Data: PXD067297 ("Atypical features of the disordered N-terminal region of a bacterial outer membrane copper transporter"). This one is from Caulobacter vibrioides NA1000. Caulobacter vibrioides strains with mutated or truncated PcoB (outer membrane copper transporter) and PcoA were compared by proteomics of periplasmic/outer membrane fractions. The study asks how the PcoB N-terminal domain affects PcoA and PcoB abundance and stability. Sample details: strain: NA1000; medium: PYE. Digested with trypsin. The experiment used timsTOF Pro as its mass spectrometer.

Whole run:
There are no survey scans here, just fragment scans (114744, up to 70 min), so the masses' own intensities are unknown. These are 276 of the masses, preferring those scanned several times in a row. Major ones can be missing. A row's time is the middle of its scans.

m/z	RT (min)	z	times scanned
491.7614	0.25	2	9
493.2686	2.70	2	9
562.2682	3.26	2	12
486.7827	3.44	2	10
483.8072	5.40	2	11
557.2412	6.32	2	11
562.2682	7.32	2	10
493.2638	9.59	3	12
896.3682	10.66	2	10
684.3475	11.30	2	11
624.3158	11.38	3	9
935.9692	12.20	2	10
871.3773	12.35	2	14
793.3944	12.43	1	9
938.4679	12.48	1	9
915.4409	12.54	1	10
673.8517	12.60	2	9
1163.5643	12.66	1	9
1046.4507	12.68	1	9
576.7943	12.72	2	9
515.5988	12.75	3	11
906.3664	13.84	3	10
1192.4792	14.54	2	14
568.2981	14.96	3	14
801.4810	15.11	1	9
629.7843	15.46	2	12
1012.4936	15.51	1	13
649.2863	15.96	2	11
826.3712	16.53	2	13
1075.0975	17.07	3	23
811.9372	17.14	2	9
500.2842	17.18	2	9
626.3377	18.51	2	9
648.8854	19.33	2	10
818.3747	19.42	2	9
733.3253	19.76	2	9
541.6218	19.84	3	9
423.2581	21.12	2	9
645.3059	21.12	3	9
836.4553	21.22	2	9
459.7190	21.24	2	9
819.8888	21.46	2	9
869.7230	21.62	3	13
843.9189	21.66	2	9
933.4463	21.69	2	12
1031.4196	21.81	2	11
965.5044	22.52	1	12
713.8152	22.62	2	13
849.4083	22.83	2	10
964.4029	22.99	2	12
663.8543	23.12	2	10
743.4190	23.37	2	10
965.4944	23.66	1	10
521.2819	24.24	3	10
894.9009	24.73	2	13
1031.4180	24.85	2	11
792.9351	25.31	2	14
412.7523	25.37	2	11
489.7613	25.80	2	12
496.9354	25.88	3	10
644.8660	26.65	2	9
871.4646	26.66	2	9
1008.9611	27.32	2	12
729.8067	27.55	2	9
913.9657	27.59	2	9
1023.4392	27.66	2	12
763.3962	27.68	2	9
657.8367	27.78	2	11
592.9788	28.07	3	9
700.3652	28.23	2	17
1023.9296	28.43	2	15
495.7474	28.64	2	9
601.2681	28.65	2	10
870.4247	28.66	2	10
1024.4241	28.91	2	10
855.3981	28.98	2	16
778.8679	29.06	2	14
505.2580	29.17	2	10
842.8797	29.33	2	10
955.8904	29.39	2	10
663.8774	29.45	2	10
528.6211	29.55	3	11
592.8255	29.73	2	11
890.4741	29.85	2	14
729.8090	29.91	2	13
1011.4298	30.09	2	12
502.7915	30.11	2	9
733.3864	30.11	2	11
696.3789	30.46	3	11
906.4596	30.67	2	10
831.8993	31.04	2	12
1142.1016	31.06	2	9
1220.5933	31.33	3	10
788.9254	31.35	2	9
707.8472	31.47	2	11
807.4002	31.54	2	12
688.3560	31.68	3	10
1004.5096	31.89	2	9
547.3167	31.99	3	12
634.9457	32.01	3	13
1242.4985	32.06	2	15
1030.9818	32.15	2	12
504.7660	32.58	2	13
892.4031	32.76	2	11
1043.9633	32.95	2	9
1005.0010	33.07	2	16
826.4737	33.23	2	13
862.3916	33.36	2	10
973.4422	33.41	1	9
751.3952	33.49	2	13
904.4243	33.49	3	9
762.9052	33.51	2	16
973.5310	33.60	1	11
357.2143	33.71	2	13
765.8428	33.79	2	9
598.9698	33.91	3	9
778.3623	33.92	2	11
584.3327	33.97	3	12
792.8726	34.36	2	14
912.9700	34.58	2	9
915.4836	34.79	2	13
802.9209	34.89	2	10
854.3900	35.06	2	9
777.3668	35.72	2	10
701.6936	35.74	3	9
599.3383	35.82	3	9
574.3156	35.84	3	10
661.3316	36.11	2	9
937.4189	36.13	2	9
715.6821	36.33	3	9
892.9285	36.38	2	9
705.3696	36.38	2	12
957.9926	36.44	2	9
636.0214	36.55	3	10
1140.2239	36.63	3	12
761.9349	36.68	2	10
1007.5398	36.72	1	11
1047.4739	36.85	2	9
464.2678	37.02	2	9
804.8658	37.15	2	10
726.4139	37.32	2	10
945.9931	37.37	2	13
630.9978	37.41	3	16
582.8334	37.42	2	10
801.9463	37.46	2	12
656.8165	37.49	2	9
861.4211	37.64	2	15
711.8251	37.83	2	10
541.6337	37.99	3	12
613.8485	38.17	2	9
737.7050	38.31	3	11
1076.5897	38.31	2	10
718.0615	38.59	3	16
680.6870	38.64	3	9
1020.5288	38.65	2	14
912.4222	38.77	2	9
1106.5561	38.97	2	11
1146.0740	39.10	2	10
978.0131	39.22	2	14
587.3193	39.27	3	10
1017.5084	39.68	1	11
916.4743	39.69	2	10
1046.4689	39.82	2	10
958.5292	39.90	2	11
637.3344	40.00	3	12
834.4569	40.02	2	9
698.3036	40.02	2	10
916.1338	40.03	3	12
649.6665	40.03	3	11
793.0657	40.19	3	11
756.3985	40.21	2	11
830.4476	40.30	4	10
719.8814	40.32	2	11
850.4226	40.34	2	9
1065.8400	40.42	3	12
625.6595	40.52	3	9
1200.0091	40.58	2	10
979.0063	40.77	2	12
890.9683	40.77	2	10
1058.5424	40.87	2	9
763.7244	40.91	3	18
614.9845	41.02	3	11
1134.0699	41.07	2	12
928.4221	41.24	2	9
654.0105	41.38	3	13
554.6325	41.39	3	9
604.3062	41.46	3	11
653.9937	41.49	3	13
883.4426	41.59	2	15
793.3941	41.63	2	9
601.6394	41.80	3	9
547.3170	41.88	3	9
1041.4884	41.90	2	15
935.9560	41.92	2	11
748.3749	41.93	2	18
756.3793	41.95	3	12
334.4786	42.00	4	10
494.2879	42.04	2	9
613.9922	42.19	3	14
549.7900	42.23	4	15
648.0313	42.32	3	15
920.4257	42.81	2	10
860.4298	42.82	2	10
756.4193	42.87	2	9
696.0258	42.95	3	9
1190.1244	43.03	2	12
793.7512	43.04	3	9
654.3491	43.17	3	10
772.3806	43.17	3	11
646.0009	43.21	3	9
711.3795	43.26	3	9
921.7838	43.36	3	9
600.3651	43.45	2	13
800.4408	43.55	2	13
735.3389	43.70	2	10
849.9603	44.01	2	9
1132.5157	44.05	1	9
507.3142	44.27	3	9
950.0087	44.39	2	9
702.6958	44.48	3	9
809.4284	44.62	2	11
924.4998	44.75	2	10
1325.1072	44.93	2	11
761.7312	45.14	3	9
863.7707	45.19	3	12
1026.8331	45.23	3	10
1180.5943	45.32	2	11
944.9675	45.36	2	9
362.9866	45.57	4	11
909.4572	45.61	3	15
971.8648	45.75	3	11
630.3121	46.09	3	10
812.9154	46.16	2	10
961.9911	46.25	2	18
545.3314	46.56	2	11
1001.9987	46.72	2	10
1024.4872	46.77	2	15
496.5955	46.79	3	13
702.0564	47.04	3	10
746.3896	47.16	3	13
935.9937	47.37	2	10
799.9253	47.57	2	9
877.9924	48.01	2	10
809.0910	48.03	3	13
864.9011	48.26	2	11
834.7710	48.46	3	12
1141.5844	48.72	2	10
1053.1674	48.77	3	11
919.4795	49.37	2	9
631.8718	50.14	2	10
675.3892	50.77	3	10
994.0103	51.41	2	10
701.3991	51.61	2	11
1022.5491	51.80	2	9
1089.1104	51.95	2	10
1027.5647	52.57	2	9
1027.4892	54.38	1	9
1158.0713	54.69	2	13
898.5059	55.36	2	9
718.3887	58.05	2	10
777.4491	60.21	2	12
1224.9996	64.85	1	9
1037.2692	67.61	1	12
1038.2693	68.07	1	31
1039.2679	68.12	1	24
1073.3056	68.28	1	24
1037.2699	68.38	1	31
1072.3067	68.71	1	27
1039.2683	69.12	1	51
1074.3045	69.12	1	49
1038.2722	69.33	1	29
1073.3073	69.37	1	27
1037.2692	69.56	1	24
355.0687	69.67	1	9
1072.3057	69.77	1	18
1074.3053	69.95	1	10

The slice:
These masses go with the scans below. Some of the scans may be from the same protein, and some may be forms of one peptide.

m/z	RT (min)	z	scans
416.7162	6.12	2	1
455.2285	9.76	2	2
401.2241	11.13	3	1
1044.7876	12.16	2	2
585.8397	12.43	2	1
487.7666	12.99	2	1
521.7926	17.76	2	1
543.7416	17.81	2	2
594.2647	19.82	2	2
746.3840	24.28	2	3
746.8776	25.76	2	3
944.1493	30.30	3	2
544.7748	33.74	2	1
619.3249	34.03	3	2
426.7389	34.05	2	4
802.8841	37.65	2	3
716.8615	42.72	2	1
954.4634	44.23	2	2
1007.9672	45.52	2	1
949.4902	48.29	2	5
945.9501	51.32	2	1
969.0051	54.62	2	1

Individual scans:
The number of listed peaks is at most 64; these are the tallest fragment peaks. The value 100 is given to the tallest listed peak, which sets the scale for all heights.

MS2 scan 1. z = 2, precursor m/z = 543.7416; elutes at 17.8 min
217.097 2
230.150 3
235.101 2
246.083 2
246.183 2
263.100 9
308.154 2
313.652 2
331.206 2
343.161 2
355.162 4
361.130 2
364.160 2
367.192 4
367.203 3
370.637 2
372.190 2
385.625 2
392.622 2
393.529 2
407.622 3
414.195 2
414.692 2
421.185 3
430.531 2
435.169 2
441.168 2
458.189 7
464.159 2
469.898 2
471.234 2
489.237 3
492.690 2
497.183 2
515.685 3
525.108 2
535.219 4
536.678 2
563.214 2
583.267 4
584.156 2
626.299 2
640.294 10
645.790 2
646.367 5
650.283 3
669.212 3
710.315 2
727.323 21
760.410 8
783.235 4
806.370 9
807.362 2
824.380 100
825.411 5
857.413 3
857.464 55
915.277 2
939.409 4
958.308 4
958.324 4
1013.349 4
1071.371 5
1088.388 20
Proposed sequence: FDPSGTDGYK
Assignment confidence: confident
Source protein: Phosphonates-binding protein (CCNA_00367, A0A0H3C4D8)
Annotation:
- 367.192: y3
- 583.267: y5
- 640.294: y6
- 727.323: y7
- 364.160: y7^2+
- 824.380: y8
- 939.409: y9
- 263.100: b2
- 355.162: y7-H2O^2+
- 806.370: y8-H2O
- 807.362: y8-NH3
- 535.219: p-NH3^2+
- 343.161: PSGT internal
- 361.130: SGTD internal

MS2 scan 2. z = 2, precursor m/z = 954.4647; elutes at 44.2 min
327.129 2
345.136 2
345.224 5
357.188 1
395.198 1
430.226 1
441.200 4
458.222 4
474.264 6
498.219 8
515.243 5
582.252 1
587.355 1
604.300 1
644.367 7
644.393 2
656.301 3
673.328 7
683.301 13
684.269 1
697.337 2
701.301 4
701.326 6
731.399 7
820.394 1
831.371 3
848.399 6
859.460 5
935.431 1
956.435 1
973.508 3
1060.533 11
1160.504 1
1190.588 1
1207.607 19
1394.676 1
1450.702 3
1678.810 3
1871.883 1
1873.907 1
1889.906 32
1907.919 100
Proposed sequence: QTDLGWFSNQSGLEAVR
Assignment confidence: confident
Source protein: Phosphonates-binding protein (CCNA_00367, A0A0H3C4D8)
Annotation:
- 345.224: y3
- 474.264: y4
- 587.355: y5
- 644.367: y6
- 731.399: y7
- 859.460: y8
- 973.508: y9
- 1060.533: y10
- 1207.607: y11
- 604.300: y11^2+
- 697.337: y12^2+
- 1450.702: y13
- 1678.810: y15
- 345.136: b3
- 458.222: b4
- 515.243: b5
- 701.326: b6
- 848.399: b7
- 935.431: b8
- 1190.588: y11-NH3
- 327.129: b3-H2O
- 441.200: b4-NH3
- 498.219: b5-NH3
- 831.371: b7-NH3
- 1160.504: b10-NH3
- 430.226: a4
- 673.328: a6
- 820.394: a7
- 1907.919: p
- 357.188: LGW internal

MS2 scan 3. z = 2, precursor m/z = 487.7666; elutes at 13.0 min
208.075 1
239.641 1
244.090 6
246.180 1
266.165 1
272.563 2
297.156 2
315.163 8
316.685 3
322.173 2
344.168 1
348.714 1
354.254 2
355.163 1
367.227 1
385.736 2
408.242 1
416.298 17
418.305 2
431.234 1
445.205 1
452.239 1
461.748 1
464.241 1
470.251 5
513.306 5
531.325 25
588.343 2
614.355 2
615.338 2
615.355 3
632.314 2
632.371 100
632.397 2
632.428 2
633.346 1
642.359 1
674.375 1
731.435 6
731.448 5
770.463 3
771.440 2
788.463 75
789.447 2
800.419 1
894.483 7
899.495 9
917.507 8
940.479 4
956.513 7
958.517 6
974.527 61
Proposed sequence: GEGVTDKIR
Assignment confidence: confident
Source protein: Phosphonates-binding protein (CCNA_00367, A0A0H3C4D8)
Annotation:
- 416.298: y3
- 531.325: y4
- 266.165: y4^2+
- 632.371: y5
- 316.685: y5^2+
- 731.435: y6
- 788.463: y7
- 917.507: y8
- 244.090: b3
- 344.168: b7^2+
- 800.419: b8
- 513.306: y4-H2O
- 614.355: y5-H2O
- 615.338: y5-NH3
- 770.463: y7-H2O
- 771.440: y7-NH3
- 385.736: y7-H2O^2+
- 899.495: y8-H2O
- 974.527: p

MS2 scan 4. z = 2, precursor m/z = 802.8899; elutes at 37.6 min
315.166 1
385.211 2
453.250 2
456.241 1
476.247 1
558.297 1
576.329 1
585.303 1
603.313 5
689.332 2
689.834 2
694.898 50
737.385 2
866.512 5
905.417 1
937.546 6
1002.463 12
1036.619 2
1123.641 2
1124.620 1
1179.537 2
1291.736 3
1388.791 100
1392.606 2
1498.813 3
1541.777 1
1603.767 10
Proposed sequence: VLGDAFPASEEQWR
Assignment confidence: fairly confident
Source protein: NADH-quinone oxidoreductase subunit N (nuoN, A0A0H3CAW8)
Annotation:
- 905.417: y7
- 1002.463: y8
- 1392.606: y12
- 385.211: b4
- 456.241: b5
- 603.313: b6
- 585.303: b6-H2O

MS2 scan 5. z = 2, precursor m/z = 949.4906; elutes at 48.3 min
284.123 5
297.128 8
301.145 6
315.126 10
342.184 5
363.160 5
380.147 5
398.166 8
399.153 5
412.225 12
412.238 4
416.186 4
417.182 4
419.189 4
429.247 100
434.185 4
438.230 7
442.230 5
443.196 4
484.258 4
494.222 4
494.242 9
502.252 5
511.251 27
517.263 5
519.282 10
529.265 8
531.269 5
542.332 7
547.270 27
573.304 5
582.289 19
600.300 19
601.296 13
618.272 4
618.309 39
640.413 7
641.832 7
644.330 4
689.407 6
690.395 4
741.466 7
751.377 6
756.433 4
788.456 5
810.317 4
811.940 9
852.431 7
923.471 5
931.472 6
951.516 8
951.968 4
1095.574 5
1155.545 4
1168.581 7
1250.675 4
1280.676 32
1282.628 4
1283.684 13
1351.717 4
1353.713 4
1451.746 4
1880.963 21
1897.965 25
Proposed sequence: STSGTLAPMTYVFIPANK
Assignment confidence: confident
Source protein: Phosphonates-binding protein (CCNA_00367, A0A0H3C4D8)
Annotation:
- 429.247: y4
- 542.332: y5
- 689.407: y6
- 788.456: y7
- 951.516: y8
- 1280.676: y11
- 1351.717: y12
- 811.940: y15^2+
- 434.185: b5
- 547.270: b6
- 618.309: b7
- 412.225: y4-NH3
- 315.126: b4-H2O
- 529.265: b6-H2O
- 600.300: b7-H2O
- 1451.746: b14-H2O
- 519.282: a6

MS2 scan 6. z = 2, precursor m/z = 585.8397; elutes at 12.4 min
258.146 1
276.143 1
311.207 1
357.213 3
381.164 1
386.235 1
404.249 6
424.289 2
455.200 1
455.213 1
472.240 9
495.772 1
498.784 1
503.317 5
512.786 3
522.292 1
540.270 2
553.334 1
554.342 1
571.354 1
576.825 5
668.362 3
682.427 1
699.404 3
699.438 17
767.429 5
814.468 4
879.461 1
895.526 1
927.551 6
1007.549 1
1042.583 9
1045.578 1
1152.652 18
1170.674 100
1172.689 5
Proposed sequence: KDIDPVVKEK
Assignment confidence: confident
Source protein: Phosphonates-binding protein (CCNA_00367, A0A0H3C4D8)
Annotation:
- 404.249: y3
- 503.317: y4
- 699.438: y6
- 814.468: y7
- 927.551: y8
- 1042.583: y9
- 357.213: b3
- 472.240: b4
- 668.362: b6
- 767.429: b7
- 895.526: b8
- 512.786: b9^2+
- 258.146: y2-H2O
- 386.235: y3-H2O
- 455.213: b4-NH3
- 276.143: b5-H2O^2+
- 1007.549: b9-NH3
- 1170.674: p
- 424.289: PVVK internal
- 553.334: PVVKE internal

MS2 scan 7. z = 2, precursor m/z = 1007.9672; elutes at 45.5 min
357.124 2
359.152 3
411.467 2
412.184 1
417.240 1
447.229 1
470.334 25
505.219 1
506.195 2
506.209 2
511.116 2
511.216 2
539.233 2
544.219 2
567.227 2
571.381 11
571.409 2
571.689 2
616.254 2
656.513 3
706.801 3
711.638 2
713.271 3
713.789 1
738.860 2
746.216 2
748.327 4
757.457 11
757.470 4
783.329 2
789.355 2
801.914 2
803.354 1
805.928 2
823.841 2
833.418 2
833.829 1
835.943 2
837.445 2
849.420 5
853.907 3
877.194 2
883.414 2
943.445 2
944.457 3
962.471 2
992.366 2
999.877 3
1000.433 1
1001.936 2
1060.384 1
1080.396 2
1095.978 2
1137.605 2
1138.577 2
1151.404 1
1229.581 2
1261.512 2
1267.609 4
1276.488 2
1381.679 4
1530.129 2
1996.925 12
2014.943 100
Proposed sequence: STESTQNMESYWTPILK
Assignment confidence: fairly confident
Source protein: Phosphonates-binding protein (CCNA_00367, A0A0H3C4D8)
Annotation:
- 470.334: y4
- 571.381: y5
- 757.457: y6
- 1381.679: y11
- 849.420: y14^2+
- 506.209: b5
- 616.254: b6-H2O
- 2014.943: p

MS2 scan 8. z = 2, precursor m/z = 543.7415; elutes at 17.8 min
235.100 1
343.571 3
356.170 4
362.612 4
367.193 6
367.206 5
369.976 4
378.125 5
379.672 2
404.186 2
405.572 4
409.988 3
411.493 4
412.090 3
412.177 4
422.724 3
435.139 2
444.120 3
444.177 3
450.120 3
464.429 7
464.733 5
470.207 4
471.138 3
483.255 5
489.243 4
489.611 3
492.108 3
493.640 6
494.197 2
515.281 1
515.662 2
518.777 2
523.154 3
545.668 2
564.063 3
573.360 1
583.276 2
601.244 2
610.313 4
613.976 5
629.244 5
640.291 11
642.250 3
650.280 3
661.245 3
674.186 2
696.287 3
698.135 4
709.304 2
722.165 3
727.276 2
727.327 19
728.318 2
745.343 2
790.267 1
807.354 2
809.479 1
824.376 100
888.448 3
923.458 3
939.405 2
Same precursor as scan 1 and at about the same time. The peaks in common include that scan's y3, y5, y6, y7, y8 and y9.
Proposed sequence: FDPSGTDGYK
Assignment confidence: confident
Source protein: Phosphonates-binding protein (CCNA_00367, A0A0H3C4D8)
Annotation:
- 367.193: y3
- 583.276: y5
- 640.291: y6
- 727.327: y7
- 824.376: y8
- 939.405: y9
- 470.207: y9^2+
- 709.304: y7-H2O
- 807.354: y8-NH3
- 404.186: y8-NH3^2+

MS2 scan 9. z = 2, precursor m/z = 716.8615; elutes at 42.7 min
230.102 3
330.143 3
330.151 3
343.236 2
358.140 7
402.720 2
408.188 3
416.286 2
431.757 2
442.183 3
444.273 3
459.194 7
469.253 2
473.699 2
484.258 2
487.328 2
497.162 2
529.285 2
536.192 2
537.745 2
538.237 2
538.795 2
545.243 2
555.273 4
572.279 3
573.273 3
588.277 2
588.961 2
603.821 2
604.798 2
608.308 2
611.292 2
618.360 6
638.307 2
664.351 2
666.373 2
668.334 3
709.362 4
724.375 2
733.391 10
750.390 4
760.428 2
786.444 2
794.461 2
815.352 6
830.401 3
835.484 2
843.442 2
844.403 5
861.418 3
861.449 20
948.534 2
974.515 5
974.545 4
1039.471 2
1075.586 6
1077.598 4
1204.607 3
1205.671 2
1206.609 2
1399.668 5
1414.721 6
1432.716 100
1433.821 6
Proposed sequence: PMETIQDMAGLVK
Assignment confidence: confident
Source protein: NADH-quinone oxidoreductase subunit N (nuoN, A0A0H3CAW8)
Annotation:
- 416.286: y4
- 487.328: y5
- 618.360: y6
- 733.391: y7
- 861.449: y8
- 974.545: y9
- 1075.586: y10
- 1204.607: y11
- 668.334: y12^2+
- 358.140: b3
- 459.194: b4
- 572.279: b5
- 815.352: b7
- 843.442: y8-H2O
- 529.285: y10-H2O^2+
- 330.151: a3
- 1432.716: p

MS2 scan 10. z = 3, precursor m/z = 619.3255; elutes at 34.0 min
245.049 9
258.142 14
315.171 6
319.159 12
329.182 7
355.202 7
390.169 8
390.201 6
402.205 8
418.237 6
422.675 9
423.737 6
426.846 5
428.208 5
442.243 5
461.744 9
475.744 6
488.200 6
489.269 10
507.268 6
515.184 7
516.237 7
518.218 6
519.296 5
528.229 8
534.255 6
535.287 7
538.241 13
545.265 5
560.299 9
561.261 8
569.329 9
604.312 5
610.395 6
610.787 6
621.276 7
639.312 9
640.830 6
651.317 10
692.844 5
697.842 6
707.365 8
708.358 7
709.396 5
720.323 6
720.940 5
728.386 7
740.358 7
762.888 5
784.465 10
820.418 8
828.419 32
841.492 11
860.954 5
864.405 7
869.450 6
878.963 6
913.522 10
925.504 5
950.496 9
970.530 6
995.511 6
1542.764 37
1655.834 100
Proposed sequence: TVISANHQANLFAVAN(+0.98)GK
Assignment confidence: fairly confident
Source protein: Phosphonates-binding protein (CCNA_00367, A0A0H3C4D8)
Annotation:
- 319.159: y3
- 390.201: y4
- 489.269: y5
- 560.299: y6
- 707.365: y7
- 692.844: y13^2+
- 1542.764: y15
- 1655.834: y16
- 828.419: y16^2+
- 461.744: b9^2+
- 762.888: y15-H2O^2+
- 869.450: y17-NH3^2+

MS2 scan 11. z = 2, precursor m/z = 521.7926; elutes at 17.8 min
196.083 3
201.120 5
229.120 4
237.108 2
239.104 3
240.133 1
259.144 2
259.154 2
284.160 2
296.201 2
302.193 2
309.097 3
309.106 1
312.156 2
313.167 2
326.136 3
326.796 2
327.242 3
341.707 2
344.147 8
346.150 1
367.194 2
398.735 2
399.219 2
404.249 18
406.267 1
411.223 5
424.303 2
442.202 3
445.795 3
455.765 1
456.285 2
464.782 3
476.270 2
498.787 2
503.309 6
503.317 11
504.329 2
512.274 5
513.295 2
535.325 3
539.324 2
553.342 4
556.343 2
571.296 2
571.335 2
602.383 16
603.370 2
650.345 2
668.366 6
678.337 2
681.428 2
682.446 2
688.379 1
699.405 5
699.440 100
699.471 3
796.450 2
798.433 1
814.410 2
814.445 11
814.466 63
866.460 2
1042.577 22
Relative to scan 6, this peptide measures about 128.09 Da lighter. Recurring here: that scan's y3, y4, y6 and y7. Shifted by that mass: that scan's b3 to 229.120 (b2 here), b4 to 344.147 (b3 here).
Proposed sequence: DIDPVVKEK
Assignment confidence: confident
Source protein: Phosphonates-binding protein (CCNA_00367, A0A0H3C4D8)
Annotation:
- 404.249: y3
- 503.317: y4
- 602.383: y5
- 699.440: y6
- 814.466: y7
- 229.120: b2
- 344.147: b3
- 681.428: y6-H2O
- 341.707: y6-NH3^2+
- 796.450: y7-H2O
- 398.735: y7-H2O^2+
- 399.219: y7-NH3^2+
- 455.765: y8-NH3^2+
- 326.136: b3-H2O
- 201.120: a2
- 1042.577: p
- 312.156: DPV internal
- 411.223: DPVV internal

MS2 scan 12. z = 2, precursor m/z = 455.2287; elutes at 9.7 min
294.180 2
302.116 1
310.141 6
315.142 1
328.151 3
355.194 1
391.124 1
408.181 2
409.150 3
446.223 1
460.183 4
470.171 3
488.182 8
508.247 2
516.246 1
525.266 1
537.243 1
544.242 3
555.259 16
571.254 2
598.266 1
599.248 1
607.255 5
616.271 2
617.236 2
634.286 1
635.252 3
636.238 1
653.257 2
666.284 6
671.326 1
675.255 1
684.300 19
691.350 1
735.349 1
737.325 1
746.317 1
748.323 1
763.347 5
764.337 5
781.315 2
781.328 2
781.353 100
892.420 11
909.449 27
Proposed sequence: KPETC(+57.02)FK
Assignment confidence: confident
Source protein: Phosphonates-binding protein (CCNA_00367, A0A0H3C4D8)
Annotation:
- 294.180: y2
- 555.259: y4
- 684.300: y5
- 781.353: y6
- 355.194: b3
- 616.271: b5
- 763.347: b6
- 537.243: y4-H2O
- 666.284: y5-H2O
- 598.266: b5-H2O
- 599.248: b5-NH3
- 746.317: b6-NH3
- 735.349: a6
- 446.223: p-H2O^2+
- 909.449: p
- 310.141: PET-H2O internal
- 328.151: PET internal
- 391.124: ETC(+57.02) internal
- 409.150: TC(+57.02)F internal
- 488.182: PETC(+57.02) internal
- 635.252: PETC(+57.02)F internal

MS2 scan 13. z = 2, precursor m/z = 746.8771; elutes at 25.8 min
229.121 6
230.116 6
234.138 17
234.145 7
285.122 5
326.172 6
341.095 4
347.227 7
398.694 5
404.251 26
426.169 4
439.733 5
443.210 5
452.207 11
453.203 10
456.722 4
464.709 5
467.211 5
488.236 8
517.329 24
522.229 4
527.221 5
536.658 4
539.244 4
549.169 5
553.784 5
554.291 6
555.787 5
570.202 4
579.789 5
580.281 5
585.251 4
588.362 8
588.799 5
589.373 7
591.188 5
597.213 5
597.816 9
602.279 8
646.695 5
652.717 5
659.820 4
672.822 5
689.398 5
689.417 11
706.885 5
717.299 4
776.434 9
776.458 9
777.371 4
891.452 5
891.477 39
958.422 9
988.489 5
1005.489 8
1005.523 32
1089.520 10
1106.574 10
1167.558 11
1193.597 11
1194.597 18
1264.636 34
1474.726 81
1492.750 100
Proposed sequence: LDASTNN(+0.98)STAIGLSK
Assignment confidence: confident
Source protein: Phosphonates-binding protein (CCNA_00367, A0A0H3C4D8)
Annotation:
- 234.145: y2
- 347.227: y3
- 404.251: y4
- 517.329: y5
- 588.362: y6
- 689.417: y7
- 776.458: y8
- 891.477: y9
- 1005.523: y10
- 1106.574: y11
- 553.784: y11^2+
- 1193.597: y12
- 1264.636: y13
- 229.121: b2
- 488.236: b5
- 602.279: b6
- 717.299: b7
- 1089.520: b11
- 988.489: y10-NH3
- 588.799: y12-NH3^2+
- 585.251: b6-NH3
- 958.422: b10-H2O
- 1492.750: p
- 554.291: y11^2+ isotope

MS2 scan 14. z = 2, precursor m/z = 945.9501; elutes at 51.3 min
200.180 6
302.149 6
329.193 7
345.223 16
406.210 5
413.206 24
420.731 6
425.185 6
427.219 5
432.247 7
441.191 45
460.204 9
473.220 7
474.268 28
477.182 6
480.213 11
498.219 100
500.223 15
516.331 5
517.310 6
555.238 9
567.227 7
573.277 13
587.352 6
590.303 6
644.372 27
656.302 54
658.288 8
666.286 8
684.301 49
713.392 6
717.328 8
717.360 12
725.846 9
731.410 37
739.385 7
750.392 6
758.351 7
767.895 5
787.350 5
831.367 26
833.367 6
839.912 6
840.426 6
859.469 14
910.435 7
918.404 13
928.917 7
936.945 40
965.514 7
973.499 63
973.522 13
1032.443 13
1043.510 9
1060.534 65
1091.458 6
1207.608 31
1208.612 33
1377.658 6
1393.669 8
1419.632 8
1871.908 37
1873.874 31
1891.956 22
Relative to scan 2, this peptide measures about 17.03 Da lighter. Shared peaks include scan 2's y4, y5, y6, y7, y8, y9, y10 and y11. Moved by the same mass: scan 2's b4 to 441.191, b5 to 498.219, b6 to 684.301, b7 to 831.367, b8 to 918.404.
Proposed sequence: (-17.03)-QTDLGWFSNQSGLEAVR
Assignment confidence: confident
Source protein: Phosphonates-binding protein (CCNA_00367, A0A0H3C4D8)
Annotation:
- 345.223: y3
- 474.268: y4
- 587.352: y5
- 644.372: y6
- 731.410: y7
- 859.469: y8
- 973.499: y9
- 1060.534: y10
- 1207.608: y11
- 1393.669: y12
- 725.846: y13^2+
- 839.912: y15^2+
- 441.191: b4
- 498.219: b5
- 684.301: b6
- 831.367: b7
- 918.404: b8
- 1032.443: b9
- 713.392: y7-H2O
- 1043.510: y10-NH3
- 480.213: b5-H2O
- 666.286: b6-H2O
- 413.206: a4
- 656.302: a6
- 936.945: p-H2O^2+
- 1208.612: y11 isotope

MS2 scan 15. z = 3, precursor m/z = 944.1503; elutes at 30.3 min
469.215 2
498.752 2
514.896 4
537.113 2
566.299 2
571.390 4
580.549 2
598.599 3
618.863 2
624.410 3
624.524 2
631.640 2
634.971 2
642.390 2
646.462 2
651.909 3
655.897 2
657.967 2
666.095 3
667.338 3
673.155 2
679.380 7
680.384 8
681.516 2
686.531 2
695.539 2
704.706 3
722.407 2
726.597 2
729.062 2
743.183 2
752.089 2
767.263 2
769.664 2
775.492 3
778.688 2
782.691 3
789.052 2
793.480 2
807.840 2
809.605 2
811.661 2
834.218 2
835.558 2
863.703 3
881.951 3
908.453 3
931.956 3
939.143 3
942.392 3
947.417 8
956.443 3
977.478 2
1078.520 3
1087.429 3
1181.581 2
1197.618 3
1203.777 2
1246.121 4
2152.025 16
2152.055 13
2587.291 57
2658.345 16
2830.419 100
Proposed sequence: TAAPPQIPSDGTPVATEPTAQSVSHVSGK
Assignment confidence: tentative
Source protein: Acyltransferase (CCNA_03052, A0A0H3CDT5), if the peptide is right
Annotation:
- 1197.618: y12
- 2152.055: y22
- 2587.291: y26
- 2658.345: y27
- 566.299: b6
- 679.380: b7
- 2830.419: p

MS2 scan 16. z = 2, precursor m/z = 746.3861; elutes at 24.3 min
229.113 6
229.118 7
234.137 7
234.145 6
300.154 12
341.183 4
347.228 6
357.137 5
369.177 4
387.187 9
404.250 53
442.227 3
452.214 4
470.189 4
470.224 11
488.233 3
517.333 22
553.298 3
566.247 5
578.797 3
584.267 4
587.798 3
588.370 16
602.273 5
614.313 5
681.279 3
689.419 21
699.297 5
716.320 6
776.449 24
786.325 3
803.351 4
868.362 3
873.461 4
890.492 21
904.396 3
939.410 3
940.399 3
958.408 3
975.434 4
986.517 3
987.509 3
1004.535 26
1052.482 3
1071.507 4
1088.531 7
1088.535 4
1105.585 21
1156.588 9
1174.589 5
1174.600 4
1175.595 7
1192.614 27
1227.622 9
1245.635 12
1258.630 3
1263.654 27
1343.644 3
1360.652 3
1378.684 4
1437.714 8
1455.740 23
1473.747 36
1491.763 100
Relative to scan 13, the neutral mass is about 0.98 Da lighter. The peaks in common include that scan's b6, y2, y3, y4, y5, y6, y7 and y8. Moved by the same mass: scan 13's b7 to 716.320, b11 to 1088.531, y9 to 890.492, y10 to 1004.535, y11 to 1105.585.
Proposed sequence: LDASTNNSTAIGLSK
Assignment confidence: confident
Source protein: Phosphonates-binding protein (CCNA_00367, A0A0H3C4D8)
Annotation:
- 234.145: y2
- 347.228: y3
- 404.250: y4
- 517.333: y5
- 588.370: y6
- 689.419: y7
- 776.449: y8
- 890.492: y9
- 1004.535: y10
- 1105.585: y11
- 553.298: y11^2+
- 1192.614: y12
- 1263.654: y13
- 1378.684: y14
- 229.118: b2
- 300.154: b3
- 387.187: b4
- 488.233: b5
- 602.273: b6
- 716.320: b7
- 803.351: b8
- 904.396: b9
- 975.434: b10
- 1088.531: b11
- 1258.630: b13
- 873.461: y9-NH3
- 986.517: y10-H2O
- 987.509: y10-NH3
- 1174.600: y12-H2O
- 1175.595: y12-NH3
- 1245.635: y13-H2O
- 369.177: b4-H2O
- 470.224: b5-H2O
- 584.267: b6-H2O
- 699.297: b7-NH3
- 786.325: b8-NH3
- 958.408: b10-NH3
- 1491.763: p

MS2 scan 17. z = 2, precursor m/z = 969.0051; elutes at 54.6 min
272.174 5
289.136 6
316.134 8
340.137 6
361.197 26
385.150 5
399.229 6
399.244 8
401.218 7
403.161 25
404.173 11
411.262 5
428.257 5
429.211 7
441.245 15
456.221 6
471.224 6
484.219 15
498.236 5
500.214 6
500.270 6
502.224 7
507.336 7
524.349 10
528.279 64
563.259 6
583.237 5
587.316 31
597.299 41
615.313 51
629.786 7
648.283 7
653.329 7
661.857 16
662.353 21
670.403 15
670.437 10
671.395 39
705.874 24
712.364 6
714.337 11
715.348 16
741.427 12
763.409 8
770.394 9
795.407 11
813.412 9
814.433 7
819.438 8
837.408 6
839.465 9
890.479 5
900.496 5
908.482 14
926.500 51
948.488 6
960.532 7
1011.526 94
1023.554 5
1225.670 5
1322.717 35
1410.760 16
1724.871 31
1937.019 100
Proposed sequence: VIWESPTLPEDPLVWR
Assignment confidence: tentative
Alternatives: VIWESPTLPEDPIVWR - tentative
Leucine and isoleucine cannot be told apart here.
Source protein: Phosphonates-binding protein (CCNA_00367, A0A0H3C4D8)
Annotation (best match):
- 361.197: y2
- 670.403: y5
- 1011.526: y8
- 1225.670: y10
- 1322.717: y11
- 661.857: y11^2+
- 1724.871: y14
- 399.244: b3
- 528.279: b4
- 615.313: b5
- 712.364: b6
- 813.412: b7
- 926.500: b8
- 1023.554: b9
- 597.299: b5-H2O
- 795.407: b7-H2O
- 908.482: b8-H2O
- 587.316: a5
- 1937.019: p
- 385.150: WES-H2O internal
- 403.161: WES internal
- 429.211: IWE internal
- 500.214: WESP internal
- 662.353: y11^2+ isotope

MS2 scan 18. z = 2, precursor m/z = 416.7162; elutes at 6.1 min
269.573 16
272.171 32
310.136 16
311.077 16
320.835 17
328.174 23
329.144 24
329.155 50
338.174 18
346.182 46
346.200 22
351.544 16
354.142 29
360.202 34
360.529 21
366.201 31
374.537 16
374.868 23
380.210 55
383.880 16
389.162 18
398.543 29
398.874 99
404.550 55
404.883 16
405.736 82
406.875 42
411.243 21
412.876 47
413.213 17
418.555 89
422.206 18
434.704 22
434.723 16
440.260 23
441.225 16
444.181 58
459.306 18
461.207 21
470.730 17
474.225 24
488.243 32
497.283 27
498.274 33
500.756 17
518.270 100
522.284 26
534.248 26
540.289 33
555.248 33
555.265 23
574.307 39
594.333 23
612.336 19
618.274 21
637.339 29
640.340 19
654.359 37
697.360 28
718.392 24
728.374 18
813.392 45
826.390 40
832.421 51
Proposed sequence: unknown

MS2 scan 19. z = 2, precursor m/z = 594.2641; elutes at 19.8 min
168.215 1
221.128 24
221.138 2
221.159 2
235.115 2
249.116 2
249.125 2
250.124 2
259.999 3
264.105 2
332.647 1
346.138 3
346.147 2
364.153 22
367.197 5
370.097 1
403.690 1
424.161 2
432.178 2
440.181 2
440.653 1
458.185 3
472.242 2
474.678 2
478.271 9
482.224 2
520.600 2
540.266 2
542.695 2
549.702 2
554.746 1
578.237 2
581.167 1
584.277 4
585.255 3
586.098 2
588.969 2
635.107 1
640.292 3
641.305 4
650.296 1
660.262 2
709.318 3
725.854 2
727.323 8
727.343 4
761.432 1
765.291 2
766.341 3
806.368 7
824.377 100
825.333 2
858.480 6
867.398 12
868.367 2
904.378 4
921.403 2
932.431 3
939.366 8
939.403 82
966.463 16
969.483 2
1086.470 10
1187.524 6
Relative to scan 1, this peptide measures about 101.05 Da heavier. Shared peaks include scan 1's y3, y6, y7, y8 and y9. Moved by the same mass: that scan's b2 to 364.153 (b3 here).
Proposed sequence: TFDPSGTDGYK
Assignment confidence: confident
Source protein: Phosphonates-binding protein (CCNA_00367, A0A0H3C4D8)
Annotation:
- 367.197: y3
- 482.224: y4
- 640.292: y6
- 727.323: y7
- 824.377: y8
- 939.403: y9
- 1086.470: y10
- 249.125: b2
- 364.153: b3
- 709.318: y7-H2O
- 806.368: y8-H2O
- 403.690: y8-H2O^2+
- 346.138: b3-H2O
- 221.128: a2
- 585.255: p-H2O^2+
- 1187.524: p
- 458.185: PSGTD internal

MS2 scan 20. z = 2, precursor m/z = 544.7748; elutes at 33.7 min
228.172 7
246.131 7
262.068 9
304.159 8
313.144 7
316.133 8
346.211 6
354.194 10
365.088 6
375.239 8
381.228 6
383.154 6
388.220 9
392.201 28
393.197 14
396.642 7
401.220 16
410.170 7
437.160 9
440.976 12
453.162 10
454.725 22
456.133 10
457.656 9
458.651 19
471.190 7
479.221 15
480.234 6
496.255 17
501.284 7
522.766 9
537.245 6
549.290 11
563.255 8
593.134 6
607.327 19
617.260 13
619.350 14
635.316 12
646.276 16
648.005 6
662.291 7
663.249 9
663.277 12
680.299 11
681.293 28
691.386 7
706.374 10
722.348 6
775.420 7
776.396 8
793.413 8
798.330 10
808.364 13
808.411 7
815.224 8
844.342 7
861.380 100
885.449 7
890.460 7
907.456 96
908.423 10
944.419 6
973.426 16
Proposed sequence: VKPFFSSNY
Assignment confidence: confident
Source protein: Phosphonates-binding protein (CCNA_00367, A0A0H3C4D8)
Annotation:
- 383.154: y3
- 617.260: y5
- 861.380: y7
- 228.172: b2
- 619.350: b5
- 793.413: b7
- 907.456: b8
- 453.162: y4-NH3
- 844.342: y7-NH3
- 775.420: b7-H2O
- 776.396: b7-NH3
- 680.299: PFFSSN internal

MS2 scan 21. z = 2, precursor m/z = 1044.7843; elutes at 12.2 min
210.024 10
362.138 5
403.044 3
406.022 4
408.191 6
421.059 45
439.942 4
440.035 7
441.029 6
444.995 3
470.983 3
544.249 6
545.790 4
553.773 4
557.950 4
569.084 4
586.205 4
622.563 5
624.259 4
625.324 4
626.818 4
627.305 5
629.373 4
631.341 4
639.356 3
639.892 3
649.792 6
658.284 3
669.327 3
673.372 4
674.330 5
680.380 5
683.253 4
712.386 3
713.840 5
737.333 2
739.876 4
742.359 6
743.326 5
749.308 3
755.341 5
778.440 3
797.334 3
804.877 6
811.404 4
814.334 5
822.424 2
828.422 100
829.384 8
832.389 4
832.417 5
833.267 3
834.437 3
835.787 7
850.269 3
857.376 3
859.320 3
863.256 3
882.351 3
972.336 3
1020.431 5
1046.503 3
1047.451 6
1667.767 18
Proposed sequence: no peptide assigned

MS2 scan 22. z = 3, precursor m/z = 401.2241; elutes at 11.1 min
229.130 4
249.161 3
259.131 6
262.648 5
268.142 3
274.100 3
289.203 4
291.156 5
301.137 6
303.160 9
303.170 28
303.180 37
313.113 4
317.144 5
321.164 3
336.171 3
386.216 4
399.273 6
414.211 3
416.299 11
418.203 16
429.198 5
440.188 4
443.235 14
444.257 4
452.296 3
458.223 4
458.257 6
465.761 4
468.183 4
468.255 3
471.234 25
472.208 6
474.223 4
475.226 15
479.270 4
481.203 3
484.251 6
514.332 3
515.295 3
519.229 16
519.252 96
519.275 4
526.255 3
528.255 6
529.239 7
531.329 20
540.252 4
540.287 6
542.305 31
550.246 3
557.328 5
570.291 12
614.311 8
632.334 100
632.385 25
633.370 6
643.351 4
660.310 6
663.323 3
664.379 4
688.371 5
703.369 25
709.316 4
Compared with scan 3, the neutral mass is about 227.13 Da heavier. Recurring here: scan 3's y3, y4 and y5. Shifted by that mass: that scan's b3 to 471.234 (b5 here).
Proposed sequence: ARGEGVTDKIR
Assignment confidence: confident
Source protein: Phosphonates-binding protein (CCNA_00367, A0A0H3C4D8)
Annotation:
- 416.299: y3
- 531.329: y4
- 632.385: y5
- 414.211: b4
- 471.234: b5
- 399.273: y3-NH3
- 268.142: b3-NH3
- 386.216: a4
- 443.235: a5

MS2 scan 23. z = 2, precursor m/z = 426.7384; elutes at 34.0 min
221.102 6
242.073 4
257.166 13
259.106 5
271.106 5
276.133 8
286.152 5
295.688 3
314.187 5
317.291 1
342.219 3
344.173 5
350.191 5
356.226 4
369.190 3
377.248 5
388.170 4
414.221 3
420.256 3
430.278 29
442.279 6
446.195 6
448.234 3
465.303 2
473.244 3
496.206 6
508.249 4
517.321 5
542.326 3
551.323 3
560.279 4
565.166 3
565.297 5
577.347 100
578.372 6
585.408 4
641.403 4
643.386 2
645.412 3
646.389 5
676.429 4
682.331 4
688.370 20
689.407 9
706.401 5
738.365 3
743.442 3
Proposed sequence: FQFGVVR
Assignment confidence: leaning
Source protein: Acyltransferase (CCNA_03052, A0A0H3CDT5), if the peptide is right
Annotation:
- 430.278: y4
- 577.347: y5
- 276.133: b2
- 356.226: y3-NH3
- 688.370: y6-NH3
- 259.106: b2-NH3

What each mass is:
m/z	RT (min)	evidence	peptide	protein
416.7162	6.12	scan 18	no label	-
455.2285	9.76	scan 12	KPETC(+57.02)FK	Phosphonates-binding protein (A0A0H3C4D8)
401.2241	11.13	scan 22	ARGEGVTDKIR	Phosphonates-binding protein (A0A0H3C4D8)
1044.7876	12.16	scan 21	no label	-
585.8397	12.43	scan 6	KDIDPVVKEK	Phosphonates-binding protein (A0A0H3C4D8)
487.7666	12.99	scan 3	GEGVTDKIR	Phosphonates-binding protein (A0A0H3C4D8)
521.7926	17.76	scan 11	DIDPVVKEK	Phosphonates-binding protein (A0A0H3C4D8)
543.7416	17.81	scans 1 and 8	FDPSGTDGYK	Phosphonates-binding protein (A0A0H3C4D8)
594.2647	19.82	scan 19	TFDPSGTDGYK	Phosphonates-binding protein (A0A0H3C4D8)
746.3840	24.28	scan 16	LDASTNNSTAIGLSK	Phosphonates-binding protein (A0A0H3C4D8)
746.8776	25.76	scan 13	LDASTNN(+0.98)STAIGLSK	Phosphonates-binding protein (A0A0H3C4D8)
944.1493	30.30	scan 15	TAAPPQIPSDGTPVATEPTAQSVSHVSGK (uncertain)	Acyltransferase (A0A0H3CDT5), if the peptide is right
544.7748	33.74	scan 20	VKPFFSSNY	Phosphonates-binding protein (A0A0H3C4D8)
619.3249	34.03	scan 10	TVISANHQANLFAVAN(+0.98)GK	Phosphonates-binding protein (A0A0H3C4D8)
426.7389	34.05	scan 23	FQFGVVR (uncertain)	Acyltransferase (A0A0H3CDT5), if the peptide is right
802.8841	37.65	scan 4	VLGDAFPASEEQWR	nuoN
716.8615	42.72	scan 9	PMETIQDMAGLVK	nuoN
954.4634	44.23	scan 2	QTDLGWFSNQSGLEAVR	Phosphonates-binding protein (A0A0H3C4D8)
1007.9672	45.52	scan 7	STESTQNMESYWTPILK	Phosphonates-binding protein (A0A0H3C4D8)
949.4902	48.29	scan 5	STSGTLAPMTYVFIPANK	Phosphonates-binding protein (A0A0H3C4D8)
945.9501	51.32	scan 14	(-17.03)-QTDLGWFSNQSGLEAVR	Phosphonates-binding protein (A0A0H3C4D8)
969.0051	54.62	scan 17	VIWESPTLPEDPLVWR (I or L uncertain)	Phosphonates-binding protein (A0A0H3C4D8)

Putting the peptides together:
- Scans 1, 2, 3, 5, 6, 7, 8, 10, 11, 12, 13, 14, 16, 17, 19, 20 and 22: 14 peptides of Phosphonates-binding protein (CCNA_00367, A0A0H3C4D8). These scans cover residues 41-57, 67-75, 86-102, 112-122 and 155-249 of its 341 residues.
- Scans 4 and 9: 2 peptides of NADH-quinone oxidoreductase subunit N (nuoN, A0A0H3CAW8). These scans cover residues 260-273 and 354-366 of its 486 residues.